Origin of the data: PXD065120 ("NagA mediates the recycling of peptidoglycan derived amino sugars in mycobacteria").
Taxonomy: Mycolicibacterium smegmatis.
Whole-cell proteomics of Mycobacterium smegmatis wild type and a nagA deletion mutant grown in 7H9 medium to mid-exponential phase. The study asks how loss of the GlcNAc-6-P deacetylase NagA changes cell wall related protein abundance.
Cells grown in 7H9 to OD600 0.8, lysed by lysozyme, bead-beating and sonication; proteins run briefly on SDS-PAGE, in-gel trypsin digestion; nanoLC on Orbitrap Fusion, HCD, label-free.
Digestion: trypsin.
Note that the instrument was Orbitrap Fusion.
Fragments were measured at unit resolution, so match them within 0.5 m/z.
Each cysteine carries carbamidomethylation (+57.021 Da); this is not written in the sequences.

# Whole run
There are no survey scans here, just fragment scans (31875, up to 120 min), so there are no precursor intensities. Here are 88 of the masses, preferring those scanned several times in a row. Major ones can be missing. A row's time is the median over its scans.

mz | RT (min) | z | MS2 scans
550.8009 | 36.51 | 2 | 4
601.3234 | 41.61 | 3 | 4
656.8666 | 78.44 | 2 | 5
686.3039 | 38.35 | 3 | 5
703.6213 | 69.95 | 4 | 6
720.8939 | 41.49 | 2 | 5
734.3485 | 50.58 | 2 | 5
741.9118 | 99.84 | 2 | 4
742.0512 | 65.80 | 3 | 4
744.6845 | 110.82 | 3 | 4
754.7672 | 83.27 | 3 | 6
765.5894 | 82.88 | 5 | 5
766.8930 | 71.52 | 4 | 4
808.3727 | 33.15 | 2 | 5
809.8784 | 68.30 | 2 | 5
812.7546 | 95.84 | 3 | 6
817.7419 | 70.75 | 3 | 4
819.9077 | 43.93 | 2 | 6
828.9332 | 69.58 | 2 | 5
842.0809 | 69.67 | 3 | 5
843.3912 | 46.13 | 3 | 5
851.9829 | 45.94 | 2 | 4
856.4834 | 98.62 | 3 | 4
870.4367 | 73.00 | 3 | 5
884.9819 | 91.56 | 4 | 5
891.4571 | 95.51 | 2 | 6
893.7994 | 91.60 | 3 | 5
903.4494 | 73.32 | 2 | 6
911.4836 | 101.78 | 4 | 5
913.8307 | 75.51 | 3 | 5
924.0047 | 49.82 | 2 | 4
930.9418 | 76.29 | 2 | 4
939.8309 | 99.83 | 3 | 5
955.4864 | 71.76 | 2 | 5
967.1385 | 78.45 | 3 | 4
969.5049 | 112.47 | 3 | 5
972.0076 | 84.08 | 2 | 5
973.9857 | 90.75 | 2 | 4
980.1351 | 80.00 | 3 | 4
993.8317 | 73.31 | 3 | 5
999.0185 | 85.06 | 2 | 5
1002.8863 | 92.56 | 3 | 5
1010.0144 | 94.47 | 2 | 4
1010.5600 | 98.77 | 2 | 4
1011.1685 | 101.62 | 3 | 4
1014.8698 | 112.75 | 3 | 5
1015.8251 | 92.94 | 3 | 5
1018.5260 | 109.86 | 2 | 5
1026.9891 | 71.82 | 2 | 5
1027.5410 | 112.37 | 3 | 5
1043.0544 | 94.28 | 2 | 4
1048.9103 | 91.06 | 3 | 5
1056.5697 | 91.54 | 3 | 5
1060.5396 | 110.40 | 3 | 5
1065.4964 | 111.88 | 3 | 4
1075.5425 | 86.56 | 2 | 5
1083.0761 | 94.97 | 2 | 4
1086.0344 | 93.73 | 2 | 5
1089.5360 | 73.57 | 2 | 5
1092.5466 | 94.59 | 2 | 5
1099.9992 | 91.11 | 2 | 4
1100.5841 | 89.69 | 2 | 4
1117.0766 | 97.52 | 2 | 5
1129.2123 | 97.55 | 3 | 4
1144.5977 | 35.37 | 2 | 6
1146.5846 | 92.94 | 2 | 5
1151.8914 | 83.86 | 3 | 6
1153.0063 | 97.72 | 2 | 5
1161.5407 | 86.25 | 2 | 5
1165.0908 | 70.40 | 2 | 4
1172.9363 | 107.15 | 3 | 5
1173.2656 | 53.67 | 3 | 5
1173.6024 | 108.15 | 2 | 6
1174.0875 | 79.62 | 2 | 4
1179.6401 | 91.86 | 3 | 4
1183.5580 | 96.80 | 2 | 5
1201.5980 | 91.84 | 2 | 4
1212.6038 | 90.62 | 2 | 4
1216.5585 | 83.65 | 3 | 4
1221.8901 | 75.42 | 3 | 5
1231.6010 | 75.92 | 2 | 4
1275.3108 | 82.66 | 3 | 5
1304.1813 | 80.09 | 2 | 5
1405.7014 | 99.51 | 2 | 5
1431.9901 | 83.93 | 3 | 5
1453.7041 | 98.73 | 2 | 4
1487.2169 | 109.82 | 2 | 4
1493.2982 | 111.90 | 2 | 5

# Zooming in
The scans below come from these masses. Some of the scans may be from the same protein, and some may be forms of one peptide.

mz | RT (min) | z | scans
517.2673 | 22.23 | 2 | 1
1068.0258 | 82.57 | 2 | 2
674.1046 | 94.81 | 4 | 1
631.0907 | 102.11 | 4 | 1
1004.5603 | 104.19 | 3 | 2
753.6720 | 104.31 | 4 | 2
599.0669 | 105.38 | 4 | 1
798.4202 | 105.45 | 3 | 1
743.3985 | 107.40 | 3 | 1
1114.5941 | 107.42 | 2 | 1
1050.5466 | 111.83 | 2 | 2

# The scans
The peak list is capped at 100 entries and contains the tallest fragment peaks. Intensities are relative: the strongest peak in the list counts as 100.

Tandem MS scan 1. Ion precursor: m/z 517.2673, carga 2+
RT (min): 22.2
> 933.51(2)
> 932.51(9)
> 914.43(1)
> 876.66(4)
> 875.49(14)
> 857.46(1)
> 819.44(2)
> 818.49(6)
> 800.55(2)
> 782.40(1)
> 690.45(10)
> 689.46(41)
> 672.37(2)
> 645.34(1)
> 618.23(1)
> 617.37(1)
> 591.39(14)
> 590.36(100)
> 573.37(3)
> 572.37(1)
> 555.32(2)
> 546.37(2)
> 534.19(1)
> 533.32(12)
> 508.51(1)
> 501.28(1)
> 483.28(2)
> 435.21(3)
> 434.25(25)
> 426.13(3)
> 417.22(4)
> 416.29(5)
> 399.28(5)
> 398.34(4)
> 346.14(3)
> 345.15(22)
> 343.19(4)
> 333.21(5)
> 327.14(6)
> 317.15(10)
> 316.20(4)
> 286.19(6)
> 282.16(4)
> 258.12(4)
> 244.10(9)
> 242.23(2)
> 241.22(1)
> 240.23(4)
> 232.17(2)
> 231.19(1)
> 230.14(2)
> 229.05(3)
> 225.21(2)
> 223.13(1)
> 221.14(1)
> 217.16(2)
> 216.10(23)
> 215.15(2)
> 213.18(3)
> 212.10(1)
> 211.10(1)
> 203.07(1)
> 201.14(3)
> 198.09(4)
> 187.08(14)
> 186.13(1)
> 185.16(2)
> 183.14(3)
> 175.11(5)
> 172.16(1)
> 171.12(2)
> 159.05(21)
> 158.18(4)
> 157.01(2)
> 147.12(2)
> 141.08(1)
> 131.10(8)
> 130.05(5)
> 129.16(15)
Proposed peptide: TGGEVGVTTGR (0.99)
From: Adenylosuccinate synthetase (purA, A0QQH7)
Fragment ions: y1 (175.11); y2 (232.17); y3 (333.21); y4 (434.25); y5 (533.32); y6 (590.36); y7 (689.46); y8 (818.49); y9 (875.49); y10 (932.51); b2 (159.05); b3 (216.10); b4 (345.15); y1-17 (158.18); y2-17 (215.15); y3-17 (316.20); y6-17 (573.37); b3-18 (198.09); b4-18 (327.14); b5-18 (426.13); b6-18 (483.28); a2 (131.10); a4 (317.15); y4 iso1 (435.21); y5 iso1 (534.19); y6 iso1 (591.39); y7 iso1 (690.45); y8 iso1 (819.44); y9 iso1 (876.66); y10 iso1 (933.51)

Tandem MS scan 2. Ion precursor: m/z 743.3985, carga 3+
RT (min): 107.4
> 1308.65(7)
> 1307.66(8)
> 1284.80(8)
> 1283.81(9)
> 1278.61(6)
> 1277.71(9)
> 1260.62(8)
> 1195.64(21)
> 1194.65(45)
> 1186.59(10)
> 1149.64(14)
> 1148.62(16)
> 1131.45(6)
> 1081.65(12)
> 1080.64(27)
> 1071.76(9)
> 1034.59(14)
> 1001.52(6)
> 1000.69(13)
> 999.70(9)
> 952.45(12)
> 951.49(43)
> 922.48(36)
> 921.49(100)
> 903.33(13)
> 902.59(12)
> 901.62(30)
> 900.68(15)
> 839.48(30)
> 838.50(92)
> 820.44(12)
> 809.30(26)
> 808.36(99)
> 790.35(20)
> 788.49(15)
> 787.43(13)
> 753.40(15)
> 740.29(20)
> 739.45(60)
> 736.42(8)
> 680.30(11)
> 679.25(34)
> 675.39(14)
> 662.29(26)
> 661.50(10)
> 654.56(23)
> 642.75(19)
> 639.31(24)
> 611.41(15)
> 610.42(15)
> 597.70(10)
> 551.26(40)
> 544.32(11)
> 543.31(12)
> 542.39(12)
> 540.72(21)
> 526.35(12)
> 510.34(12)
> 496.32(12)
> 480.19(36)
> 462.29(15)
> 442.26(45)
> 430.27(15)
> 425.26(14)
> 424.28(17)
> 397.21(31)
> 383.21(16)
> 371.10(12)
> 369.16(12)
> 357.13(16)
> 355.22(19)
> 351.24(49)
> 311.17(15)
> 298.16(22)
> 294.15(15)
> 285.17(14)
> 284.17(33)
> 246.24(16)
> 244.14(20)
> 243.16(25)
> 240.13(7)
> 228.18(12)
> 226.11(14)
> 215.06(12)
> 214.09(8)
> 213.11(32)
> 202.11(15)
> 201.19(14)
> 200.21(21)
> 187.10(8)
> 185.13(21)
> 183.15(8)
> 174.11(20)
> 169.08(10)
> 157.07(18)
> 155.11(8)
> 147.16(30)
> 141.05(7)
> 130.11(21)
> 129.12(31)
Proposed peptide: KALEPAEVLENLLEQAEGFK (0.99)
From: Adenylosuccinate synthetase (purA, A0QQH7)
Fragment ions: y1 (147.16); y2 (294.15); y3 (351.24); y4 (480.19); y5 (551.26); y6 (679.25); y7 (808.36); y8 (921.49); y9 (1034.59); y10 (1148.62); y11 (1277.71); y11^2 (639.31); b2 (200.21); b3^2 (157.07); b4 (442.26); b6 (610.42); b7 (739.45); b8 (838.50); b9 (951.49); b10 (1080.64); b10^2 (540.72); b11 (1194.65); b12 (1307.66); b12^2 (654.56); y1-18 (129.12); y4-18 (462.29); y6-17 (662.29); y7-18 (790.35); y11-17 (1260.62); y13-18^2 (736.42); b2-17 (183.15); b4-18 (424.28); b8-18 (820.44); y6 iso1 (680.30); b7 iso1 (740.29); y7 iso1 (809.30); y8 iso1 (922.48); b9 iso1 (952.45); b10 iso1 (1081.65); y10 iso1 (1149.64); b11 iso1 (1195.64); y11 iso1 (1278.61); b12 iso1 (1308.65)

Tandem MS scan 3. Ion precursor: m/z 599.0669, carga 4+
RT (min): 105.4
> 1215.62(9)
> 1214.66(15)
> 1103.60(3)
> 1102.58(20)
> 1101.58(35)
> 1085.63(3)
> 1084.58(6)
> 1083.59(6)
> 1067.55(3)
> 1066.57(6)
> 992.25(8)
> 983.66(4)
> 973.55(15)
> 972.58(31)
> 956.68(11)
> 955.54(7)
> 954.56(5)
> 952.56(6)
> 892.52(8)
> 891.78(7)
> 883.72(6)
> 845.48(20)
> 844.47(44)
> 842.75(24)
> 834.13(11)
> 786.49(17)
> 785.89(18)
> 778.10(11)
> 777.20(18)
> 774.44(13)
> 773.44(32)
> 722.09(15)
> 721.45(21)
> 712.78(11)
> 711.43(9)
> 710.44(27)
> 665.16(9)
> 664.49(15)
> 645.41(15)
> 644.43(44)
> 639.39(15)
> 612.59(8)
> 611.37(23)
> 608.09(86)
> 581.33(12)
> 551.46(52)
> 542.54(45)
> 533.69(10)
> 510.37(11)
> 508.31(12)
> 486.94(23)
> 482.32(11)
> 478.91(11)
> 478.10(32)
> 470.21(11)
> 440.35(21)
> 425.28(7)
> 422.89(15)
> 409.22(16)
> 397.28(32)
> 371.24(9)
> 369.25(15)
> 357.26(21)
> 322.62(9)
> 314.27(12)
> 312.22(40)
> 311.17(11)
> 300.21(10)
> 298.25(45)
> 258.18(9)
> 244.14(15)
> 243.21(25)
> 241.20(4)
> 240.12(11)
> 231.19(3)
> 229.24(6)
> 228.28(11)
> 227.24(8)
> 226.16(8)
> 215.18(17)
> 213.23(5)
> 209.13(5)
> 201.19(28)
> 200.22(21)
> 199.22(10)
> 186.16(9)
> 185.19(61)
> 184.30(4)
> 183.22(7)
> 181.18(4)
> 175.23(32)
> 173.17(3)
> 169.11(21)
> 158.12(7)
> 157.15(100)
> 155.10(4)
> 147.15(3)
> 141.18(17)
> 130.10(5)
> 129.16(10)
Proposed peptide: ALEPAEVLENLLEQAEGFKHR (0.99)
From: Adenylosuccinate synthetase (purA, A0QQH7)
Fragment ions: y1 (175.23); y2 (312.22); y3 (440.35); y5 (644.43); y6 (773.44); y7 (844.47); y7^2 (422.89); y8 (972.58); y8^2 (486.94); y9 (1101.58); y9^2 (551.46); y10 (1214.66); y10^2 (608.09); y11^2 (664.49); y12^2 (721.45); y13^2 (785.89); y14^2 (842.75); y16^2 (956.68); y17^2 (992.25); b2 (185.19); b3 (314.27); b5 (482.32); b6 (611.37); b7 (710.44); b9 (952.56); b10 (1066.57); y8-18 (954.56); y8-17 (955.54); y9-18 (1083.59); y9-17 (1084.58); b11-18^2 (581.33); a2 or y1-18 (157.15); y5 iso1 (645.41); y6 iso1 (774.44); y7 iso1 (845.48); y8 iso1 (973.55); b10 iso1 (1067.55); y9-17 iso1 (1085.63); y9 iso1 (1102.58); y10 iso1 (1215.62)

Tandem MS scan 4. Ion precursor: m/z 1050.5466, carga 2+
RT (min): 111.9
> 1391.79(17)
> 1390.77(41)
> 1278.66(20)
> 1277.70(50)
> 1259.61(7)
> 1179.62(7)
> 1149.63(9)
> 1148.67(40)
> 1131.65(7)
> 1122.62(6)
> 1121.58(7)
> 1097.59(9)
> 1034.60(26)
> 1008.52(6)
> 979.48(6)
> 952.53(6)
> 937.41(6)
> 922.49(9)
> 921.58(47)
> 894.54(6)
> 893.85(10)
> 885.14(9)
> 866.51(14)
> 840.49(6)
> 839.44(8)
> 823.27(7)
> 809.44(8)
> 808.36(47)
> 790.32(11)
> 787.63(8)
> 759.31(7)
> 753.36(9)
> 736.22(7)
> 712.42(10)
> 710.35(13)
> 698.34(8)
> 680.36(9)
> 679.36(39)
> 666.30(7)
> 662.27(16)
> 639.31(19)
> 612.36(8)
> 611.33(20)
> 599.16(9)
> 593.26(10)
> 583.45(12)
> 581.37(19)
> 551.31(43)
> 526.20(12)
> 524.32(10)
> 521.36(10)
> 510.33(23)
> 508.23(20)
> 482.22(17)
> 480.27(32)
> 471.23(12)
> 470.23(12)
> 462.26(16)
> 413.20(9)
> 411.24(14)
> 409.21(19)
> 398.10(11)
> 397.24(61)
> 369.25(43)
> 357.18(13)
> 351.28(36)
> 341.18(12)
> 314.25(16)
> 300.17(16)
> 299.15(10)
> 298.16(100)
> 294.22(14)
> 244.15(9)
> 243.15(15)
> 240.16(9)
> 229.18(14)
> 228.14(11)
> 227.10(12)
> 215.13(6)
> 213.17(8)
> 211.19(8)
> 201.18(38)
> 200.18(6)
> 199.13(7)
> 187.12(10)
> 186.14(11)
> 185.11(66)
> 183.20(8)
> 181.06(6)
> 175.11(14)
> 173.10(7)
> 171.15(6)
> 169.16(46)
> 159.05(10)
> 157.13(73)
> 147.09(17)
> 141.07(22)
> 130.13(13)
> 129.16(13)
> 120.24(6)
Relative to scan 2, this peptide measures about 128.10 Da lighter. Shared peaks include scan 2's y5, y6, y7, y8, y9, y10, y11 and y11^2. Shifted by that mass: that scan's b4 to 314.25 (b3 here), b6 to 482.22 (b5 here), b7 to 611.33 (b6 here), b8 to 710.35 (b7 here), b10 to 952.53 (b9 here).
Proposed peptide: ALEPAEVLENLLEQAEGFK (0.99)
From: Adenylosuccinate synthetase (purA, A0QQH7)
Fragment ions: y1 (147.09); y2 (294.22); y3 (351.28); y4 (480.27); y5 (551.31); y6 (679.36); y7 (808.36); y8 (921.58); y9 (1034.60); y10 (1148.67); y11 (1277.70); y11^2 (639.31); y12 (1390.77); b2 (185.11); b3 (314.25); b4 (411.24); b5 (482.22); b6 (611.33); b7 (710.35); b9 (952.53); b11 (1179.62); y1-18 (129.16); y4-18 (462.26); y10-17 (1131.65); y11-18 (1259.61); b6-18 (593.26); a2 (157.13); imm(F) (120.24); b6 iso1 (612.36); y6 iso1 (680.36); y7 iso1 (809.44); y8 iso1 (922.49); y10 iso1 (1149.63); y11 iso1 (1278.66); y12 iso1 (1391.79)

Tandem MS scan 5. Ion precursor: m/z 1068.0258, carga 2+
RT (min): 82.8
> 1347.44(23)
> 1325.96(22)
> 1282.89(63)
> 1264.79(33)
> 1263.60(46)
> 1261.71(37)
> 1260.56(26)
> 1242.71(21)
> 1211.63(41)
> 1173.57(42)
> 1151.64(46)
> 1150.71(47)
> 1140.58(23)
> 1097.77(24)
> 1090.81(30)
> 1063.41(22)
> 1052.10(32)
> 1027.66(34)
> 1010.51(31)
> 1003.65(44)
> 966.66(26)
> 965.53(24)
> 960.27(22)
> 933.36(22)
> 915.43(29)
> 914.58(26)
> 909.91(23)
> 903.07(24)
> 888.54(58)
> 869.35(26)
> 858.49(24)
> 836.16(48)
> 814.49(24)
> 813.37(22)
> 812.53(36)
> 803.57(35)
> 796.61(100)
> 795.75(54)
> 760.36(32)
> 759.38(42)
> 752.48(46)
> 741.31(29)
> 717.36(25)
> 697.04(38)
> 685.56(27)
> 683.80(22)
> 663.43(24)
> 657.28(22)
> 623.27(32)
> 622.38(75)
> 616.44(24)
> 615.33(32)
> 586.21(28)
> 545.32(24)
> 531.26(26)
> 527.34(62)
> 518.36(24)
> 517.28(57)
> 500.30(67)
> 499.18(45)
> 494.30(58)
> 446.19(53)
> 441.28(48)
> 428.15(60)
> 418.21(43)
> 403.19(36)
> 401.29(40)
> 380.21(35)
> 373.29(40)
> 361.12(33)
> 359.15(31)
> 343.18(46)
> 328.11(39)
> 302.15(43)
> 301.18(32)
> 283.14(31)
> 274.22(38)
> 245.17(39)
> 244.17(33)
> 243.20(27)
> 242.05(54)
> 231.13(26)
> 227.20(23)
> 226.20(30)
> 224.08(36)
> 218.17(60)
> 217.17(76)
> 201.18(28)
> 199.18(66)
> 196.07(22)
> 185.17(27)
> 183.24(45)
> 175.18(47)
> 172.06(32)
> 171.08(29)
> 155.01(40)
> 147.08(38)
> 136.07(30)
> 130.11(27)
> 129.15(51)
Proposed peptide: VGSGPFPTELFDEHGAYLAK (0.99)
From: Adenylosuccinate synthetase (purA, A0QQH7)
Fragment ions: y1 (147.08); y2 (218.17); y4 (494.30); y6 (622.38); y7 (759.38); y8 (888.54); y9 (1003.65); y10 (1150.71); y11 (1263.60); y12^2 (697.04); y15^2 (869.35); b3 (244.17); b4 (301.18); b6 (545.32); b17^2 (903.07); y2-17 (201.18); b4-18 (283.14); b5-18 (380.21); a2 (129.15); imm(Y) (136.07); y6 iso1 (623.27); y11 iso1 (1264.79)

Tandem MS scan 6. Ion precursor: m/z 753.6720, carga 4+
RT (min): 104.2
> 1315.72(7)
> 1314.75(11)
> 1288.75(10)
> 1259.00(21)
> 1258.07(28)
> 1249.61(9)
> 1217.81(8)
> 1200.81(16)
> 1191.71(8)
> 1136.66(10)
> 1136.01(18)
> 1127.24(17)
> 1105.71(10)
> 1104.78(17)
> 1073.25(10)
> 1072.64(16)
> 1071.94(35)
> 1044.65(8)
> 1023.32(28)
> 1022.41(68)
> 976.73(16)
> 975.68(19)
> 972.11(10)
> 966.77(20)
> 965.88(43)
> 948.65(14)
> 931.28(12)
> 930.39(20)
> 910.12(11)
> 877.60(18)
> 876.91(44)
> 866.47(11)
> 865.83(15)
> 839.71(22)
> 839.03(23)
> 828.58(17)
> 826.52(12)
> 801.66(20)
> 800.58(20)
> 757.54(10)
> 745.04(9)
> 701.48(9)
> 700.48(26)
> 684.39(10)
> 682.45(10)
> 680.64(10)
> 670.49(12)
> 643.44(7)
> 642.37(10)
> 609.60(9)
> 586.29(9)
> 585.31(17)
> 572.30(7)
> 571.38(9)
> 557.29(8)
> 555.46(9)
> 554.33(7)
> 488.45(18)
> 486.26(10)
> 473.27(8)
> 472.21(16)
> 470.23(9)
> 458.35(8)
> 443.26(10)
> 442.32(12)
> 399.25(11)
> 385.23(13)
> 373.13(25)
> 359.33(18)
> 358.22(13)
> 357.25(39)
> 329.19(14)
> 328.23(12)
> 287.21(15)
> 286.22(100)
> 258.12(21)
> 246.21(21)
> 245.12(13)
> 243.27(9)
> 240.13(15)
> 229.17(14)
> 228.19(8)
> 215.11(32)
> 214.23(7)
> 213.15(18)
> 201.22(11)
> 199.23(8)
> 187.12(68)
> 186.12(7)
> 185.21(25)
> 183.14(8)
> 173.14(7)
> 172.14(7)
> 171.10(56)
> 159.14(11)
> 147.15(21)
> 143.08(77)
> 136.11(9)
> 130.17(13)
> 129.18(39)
Proposed peptide: VADVLDEQVLAEKIEAALEFKNQVLVK (0.99)
From: Adenylosuccinate synthetase (purA, A0QQH7)
Fragment ions: y1 (147.15); y2 (246.21); y3 (359.33); y4 (458.35); y6 (700.48); y7 (828.58); y8 (975.68); y8^2 (488.45); y9 (1104.78); y10 (1217.81); y10^2 (609.60); y11 (1288.75); y12^2 (680.64); y13^2 (745.04); y14^2 (801.66); y15^2 (865.83); y16^2 (930.39); y17^2 (965.88); y18^2 (1022.41); y19^2 (1071.94); y20^2 (1136.01); y22^2 (1258.07); y23^3 (876.91); b2 (171.10); b3 (286.22); b4 (385.23); y1-18 (129.18); y2-18 (228.19); y2-17 (229.17); y6-18 (682.45); b11-17 (1136.66); a2 (143.08); a3 (258.12); a4 (357.25); a6 (585.31); y6 iso1 (701.48); y9 iso1 (1105.71)

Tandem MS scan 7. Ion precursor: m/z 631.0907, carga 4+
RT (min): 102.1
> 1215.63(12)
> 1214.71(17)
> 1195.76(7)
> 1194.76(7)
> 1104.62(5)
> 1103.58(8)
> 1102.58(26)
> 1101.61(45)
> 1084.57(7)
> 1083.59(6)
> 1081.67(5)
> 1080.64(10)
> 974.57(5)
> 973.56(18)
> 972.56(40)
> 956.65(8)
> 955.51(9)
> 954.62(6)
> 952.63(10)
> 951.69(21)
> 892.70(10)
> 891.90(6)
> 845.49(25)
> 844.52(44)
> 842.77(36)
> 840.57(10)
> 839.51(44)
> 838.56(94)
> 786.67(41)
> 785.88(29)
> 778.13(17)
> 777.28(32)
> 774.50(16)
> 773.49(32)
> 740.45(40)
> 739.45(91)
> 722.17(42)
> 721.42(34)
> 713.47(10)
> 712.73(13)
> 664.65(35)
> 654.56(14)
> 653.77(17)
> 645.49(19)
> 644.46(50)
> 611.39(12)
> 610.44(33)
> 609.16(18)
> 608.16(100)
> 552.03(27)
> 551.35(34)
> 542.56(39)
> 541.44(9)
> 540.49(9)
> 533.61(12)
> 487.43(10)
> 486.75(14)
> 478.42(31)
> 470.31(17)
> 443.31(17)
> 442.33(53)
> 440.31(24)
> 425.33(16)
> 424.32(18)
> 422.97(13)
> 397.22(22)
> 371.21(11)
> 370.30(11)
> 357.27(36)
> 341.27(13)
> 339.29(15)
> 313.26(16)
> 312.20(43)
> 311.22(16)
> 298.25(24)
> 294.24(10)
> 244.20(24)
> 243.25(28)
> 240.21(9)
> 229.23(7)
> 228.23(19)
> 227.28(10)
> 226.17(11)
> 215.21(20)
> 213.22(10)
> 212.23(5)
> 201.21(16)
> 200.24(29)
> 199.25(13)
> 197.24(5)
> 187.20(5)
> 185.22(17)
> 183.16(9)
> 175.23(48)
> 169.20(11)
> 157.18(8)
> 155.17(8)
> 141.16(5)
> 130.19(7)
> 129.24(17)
Relative to scan 3, this peptide measures about 128.10 Da heavier. The peaks in common include that scan's y9, y9^2, y10, y10^2, y11^2, y12^2, y13^2 and y14^2. Moved by the same mass: scan 3's b3 to 442.33 (b4 here), b5 to 610.44 (b6 here), b6 to 739.45 (b7 here), b7 to 838.56 (b8 here), b9 to 1080.64 (b10 here).
Proposed peptide: KALEPAEVLENLLEQAEGFKHR (0.99)
From: Adenylosuccinate synthetase (purA, A0QQH7)
Fragment ions: y1 (175.23); y2 (312.20); y3 (440.31); y5 (644.46); y6 (773.49); y7 (844.52); y7^2 (422.97); y8 (972.56); y9 (1101.61); y9^2 (551.35); y10 (1214.71); y10^2 (608.16); y11^2 (664.65); y12^2 (721.42); y13^2 (785.88); y14^2 (842.77); y15^2 (891.90); b2 (200.24); b4 (442.33); b6 (610.44); b7 (739.45); b7^2 (370.30); b8 (838.56); b9 (951.69); b10 (1080.64); b11 (1194.76); y8-18 (954.62); y8-17 (955.51); y9-18 (1083.59); y9-17 (1084.57); b2-17 (183.16); b4-18 (424.32); y2-18 or y4^2 (294.24); b4 iso1 (443.31); b6 iso1 (611.39); y5 iso1 (645.49); b7 iso1 (740.45); y6 iso1 (774.50); y7 iso1 (845.49); b9 iso1 (952.63); y8 iso1 (973.56); b10 iso1 (1081.67); y9 iso1 (1102.58); b11 iso1 (1195.76); y10 iso1 (1215.63)

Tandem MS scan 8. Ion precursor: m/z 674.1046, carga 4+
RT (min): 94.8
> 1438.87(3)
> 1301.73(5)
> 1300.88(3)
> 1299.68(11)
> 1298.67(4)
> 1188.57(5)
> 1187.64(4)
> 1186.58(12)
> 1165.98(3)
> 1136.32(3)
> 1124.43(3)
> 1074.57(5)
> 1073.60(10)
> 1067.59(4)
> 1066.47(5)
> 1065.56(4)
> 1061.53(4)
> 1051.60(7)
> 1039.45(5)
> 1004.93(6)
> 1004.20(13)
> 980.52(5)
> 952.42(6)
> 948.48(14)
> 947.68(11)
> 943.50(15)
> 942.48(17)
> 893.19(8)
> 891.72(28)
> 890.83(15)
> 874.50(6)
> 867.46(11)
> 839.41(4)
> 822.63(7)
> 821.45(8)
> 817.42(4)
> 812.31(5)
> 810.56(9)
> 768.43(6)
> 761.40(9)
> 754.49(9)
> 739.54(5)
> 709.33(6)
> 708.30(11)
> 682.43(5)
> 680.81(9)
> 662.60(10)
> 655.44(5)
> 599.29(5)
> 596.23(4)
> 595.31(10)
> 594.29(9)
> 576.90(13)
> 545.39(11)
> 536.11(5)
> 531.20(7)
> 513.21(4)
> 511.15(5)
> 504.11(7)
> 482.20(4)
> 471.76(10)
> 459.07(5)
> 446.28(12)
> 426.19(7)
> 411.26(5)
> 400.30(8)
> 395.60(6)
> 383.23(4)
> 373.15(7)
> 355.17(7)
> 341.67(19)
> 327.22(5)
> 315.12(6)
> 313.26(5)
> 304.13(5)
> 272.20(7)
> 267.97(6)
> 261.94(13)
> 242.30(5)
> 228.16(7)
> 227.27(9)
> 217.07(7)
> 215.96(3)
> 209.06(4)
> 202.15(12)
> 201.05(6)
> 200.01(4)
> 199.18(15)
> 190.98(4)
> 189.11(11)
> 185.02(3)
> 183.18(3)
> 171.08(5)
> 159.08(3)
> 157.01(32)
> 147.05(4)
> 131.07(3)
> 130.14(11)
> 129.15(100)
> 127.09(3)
Proposed peptide: GVDTSNLLISADAHLLMPYHVAIDK (0.99)
From: Adenylosuccinate synthetase (purA, A0QQH7)
Fragment ions: y1 (147.05); y4 (446.28); y5 (545.39); y6 (682.43); y6^2 (341.67); y8 (942.48); y8^2 (471.76); y9 (1073.60); y11 (1299.68); y16^2 (890.83); y17^2 (947.68); y18^2 (1004.20); b2 (157.01); b3 (272.20); b4 (373.15); b4-18 (355.17); b17-18^2 (867.46); a2 or y1-18 (129.15); y13^2 or b15^2 (754.49); y10 or b12 (1186.58); y9 iso1 (1074.57); y11 iso1 (1300.88)

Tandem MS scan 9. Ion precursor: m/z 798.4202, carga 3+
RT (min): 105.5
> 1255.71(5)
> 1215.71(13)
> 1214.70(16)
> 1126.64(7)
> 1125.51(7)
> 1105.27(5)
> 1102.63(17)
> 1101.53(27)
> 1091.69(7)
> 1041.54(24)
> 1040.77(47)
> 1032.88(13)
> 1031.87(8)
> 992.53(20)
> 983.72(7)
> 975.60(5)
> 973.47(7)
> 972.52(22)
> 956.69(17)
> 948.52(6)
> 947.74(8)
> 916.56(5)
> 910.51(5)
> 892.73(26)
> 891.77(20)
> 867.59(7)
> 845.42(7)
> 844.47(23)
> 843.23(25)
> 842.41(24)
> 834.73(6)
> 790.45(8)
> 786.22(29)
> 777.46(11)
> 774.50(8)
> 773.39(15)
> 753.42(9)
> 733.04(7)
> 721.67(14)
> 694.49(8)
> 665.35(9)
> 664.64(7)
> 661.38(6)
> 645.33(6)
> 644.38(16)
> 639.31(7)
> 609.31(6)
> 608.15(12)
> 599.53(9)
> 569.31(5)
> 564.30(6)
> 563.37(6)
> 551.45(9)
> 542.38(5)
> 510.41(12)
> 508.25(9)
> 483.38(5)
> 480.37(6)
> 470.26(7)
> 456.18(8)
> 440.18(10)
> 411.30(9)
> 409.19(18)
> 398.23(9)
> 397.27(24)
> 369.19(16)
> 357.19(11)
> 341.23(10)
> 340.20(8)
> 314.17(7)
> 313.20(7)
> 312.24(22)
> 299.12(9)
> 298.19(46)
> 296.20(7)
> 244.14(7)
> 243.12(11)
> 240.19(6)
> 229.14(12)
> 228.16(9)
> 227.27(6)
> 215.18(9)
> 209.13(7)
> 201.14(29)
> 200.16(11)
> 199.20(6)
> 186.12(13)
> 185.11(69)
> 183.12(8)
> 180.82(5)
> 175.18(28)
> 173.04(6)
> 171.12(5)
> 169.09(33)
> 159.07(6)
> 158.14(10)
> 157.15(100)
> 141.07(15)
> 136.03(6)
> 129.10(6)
Same neutral mass as scan 3, in a different charge state and at about the same time. Recurring here: that scan's y9, y9^2, y10, y10^2, y12^2, y13^2, y14^2 and y16^2.
Proposed peptide: ALEPAEVLENLLEQAEGFKHR (0.99)
From: Adenylosuccinate synthetase (purA, A0QQH7)
Fragment ions: y1 (175.18); y2 (312.24); y3 (440.18); y5 (644.38); y6 (773.39); y7 (844.47); y8 (972.52); y9 (1101.53); y9^2 (551.45); y10 (1214.70); y10^2 (608.15); y12^2 (721.67); y13^2 (786.22); y14^2 (842.41); y16^2 (956.69); y18^2 (1040.77); y19^2 (1105.27); b2 (185.11); b4 (411.30); y4-18 (569.31); b3-18 (296.20); a2 or y1-18 (157.15); y5 iso1 (645.33); y6 iso1 (774.50); y7 iso1 (845.42); y8 iso1 (973.47); y9 iso1 (1102.63); y10 iso1 (1215.71)

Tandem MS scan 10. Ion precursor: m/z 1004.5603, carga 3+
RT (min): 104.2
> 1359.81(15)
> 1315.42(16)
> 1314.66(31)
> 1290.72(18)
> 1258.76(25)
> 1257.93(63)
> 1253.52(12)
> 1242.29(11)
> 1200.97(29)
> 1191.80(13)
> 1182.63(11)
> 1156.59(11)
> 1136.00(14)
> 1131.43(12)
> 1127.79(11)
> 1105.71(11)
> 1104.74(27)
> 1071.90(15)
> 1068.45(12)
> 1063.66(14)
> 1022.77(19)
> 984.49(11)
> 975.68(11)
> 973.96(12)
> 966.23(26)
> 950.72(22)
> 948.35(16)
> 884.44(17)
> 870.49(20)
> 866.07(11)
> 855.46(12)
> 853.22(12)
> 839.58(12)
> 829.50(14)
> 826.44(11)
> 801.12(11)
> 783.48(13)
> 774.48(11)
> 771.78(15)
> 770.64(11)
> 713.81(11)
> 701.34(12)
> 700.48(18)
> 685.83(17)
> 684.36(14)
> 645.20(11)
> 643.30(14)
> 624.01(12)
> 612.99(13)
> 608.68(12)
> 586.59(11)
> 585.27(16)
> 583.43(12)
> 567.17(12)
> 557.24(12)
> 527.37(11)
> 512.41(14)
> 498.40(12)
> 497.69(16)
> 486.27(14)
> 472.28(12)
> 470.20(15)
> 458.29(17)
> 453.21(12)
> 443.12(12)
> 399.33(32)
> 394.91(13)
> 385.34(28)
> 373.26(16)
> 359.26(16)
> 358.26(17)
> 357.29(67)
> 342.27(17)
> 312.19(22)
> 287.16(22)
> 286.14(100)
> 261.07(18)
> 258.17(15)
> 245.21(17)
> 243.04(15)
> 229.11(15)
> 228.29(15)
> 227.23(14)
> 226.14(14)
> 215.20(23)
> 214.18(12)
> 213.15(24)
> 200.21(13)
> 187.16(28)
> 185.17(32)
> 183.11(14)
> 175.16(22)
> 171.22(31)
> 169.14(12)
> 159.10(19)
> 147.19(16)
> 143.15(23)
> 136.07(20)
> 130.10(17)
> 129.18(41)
The same neutral mass as scan 6, in a different charge state and at about the same time. The peaks in common include scan 6's y1, y4, y6, y8, y9, y19^2, y20^2 and y22^2.
Proposed peptide: VADVLDEQVLAEKIEAALEFKNQVLVK (0.99)
From: Adenylosuccinate synthetase (purA, A0QQH7)
Fragment ions: y1 (147.19); y4 (458.29); y5 (586.59); y6 (700.48); y8 (975.68); y9 (1104.74); y12 (1359.81); y19^2 (1071.90); y20^2 (1136.00); y22^2 (1257.93); y23^2 (1314.66); b2 (171.22); b3 (286.14); b4 (385.34); b5 (498.40); b8 (870.49); y1-18 (129.18); y2-18 (228.29); a4 (357.29); y9 iso1 (1105.71)

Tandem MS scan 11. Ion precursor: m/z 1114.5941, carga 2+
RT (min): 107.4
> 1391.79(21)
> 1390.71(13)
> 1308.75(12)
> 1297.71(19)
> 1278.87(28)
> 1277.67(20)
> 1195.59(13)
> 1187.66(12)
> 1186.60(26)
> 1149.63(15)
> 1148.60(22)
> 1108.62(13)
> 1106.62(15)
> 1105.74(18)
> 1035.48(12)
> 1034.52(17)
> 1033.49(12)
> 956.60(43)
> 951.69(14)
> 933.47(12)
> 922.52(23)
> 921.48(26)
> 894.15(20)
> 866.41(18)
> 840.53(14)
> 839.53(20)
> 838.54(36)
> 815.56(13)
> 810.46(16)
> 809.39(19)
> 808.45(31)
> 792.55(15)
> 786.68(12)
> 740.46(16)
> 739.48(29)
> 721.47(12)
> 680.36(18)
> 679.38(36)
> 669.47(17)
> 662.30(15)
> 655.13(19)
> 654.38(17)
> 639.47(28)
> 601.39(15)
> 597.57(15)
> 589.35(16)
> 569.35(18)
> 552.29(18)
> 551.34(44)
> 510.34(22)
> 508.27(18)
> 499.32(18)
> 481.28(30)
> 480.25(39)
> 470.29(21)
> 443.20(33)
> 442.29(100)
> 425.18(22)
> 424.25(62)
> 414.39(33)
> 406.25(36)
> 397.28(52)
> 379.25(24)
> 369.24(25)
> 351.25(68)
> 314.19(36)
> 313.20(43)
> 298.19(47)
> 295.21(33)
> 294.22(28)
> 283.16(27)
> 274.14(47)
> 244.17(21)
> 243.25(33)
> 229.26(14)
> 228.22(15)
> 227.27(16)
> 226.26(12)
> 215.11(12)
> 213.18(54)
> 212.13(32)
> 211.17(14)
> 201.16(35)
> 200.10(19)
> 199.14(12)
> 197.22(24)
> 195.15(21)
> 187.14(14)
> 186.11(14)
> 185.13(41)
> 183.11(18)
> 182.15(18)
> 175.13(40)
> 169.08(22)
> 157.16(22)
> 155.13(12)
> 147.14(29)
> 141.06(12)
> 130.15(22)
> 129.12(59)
The same neutral mass as scan 2, at another charge and at about the same time. The peaks in common include that scan's y5, y6, y7, y8, y9, y10, y11 and y11^2.
Proposed peptide: KALEPAEVLENLLEQAEGFK (0.99)
From: Adenylosuccinate synthetase (purA, A0QQH7)
Fragment ions: y1 (147.14); y2 (294.22); y3 (351.25); y4 (480.25); y5 (551.34); y6 (679.38); y7 (808.45); y8 (921.48); y9 (1034.52); y10 (1148.60); y11 (1277.67); y11^2 (639.47); y12 (1390.71); y16^2 (894.15); b2 (200.10); b3 (313.20); b4 (442.29); b7 (739.48); b8 (838.54); b9 (951.69); y1-18 (129.12); b2-18 (182.15); b2-17 (183.11); b3-18 (295.21); b4-18 (424.25); b7-18 (721.47); parent-18^2 (1105.74); b4 iso1 (443.20); y5 iso1 (552.29); y6 iso1 (680.36); b7 iso1 (740.46); y7 iso1 (809.39); b8 iso1 (839.53); y9 iso1 (1035.48); y10 iso1 (1149.63)

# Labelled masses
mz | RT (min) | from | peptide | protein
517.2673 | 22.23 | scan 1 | TGGEVGVTTGR | purA
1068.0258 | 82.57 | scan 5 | VGSGPFPTELFDEHGAYLAK | purA
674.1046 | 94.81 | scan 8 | GVDTSNLLISADAHLLMPYHVAIDK | purA
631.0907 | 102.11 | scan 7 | KALEPAEVLENLLEQAEGFKHR | purA
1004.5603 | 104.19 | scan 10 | VADVLDEQVLAEKIEAALEFKNQVLVK | purA
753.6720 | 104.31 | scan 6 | VADVLDEQVLAEKIEAALEFKNQVLVK | purA
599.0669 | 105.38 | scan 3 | ALEPAEVLENLLEQAEGFKHR | purA
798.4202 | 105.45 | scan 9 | ALEPAEVLENLLEQAEGFKHR | purA
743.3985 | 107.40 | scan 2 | KALEPAEVLENLLEQAEGFK | purA
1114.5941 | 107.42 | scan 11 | KALEPAEVLENLLEQAEGFK | purA
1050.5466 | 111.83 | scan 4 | ALEPAEVLENLLEQAEGFK | purA

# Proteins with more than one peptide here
- Scans 1, 2, 3, 4, 5, 6, 7, 8, 9, 10 and 11: 8 peptides of Adenylosuccinate synthetase (purA, A0QQH7). These scans cover residues 91-115, 148-174, 179-200 and 273-303 of its 431 residues.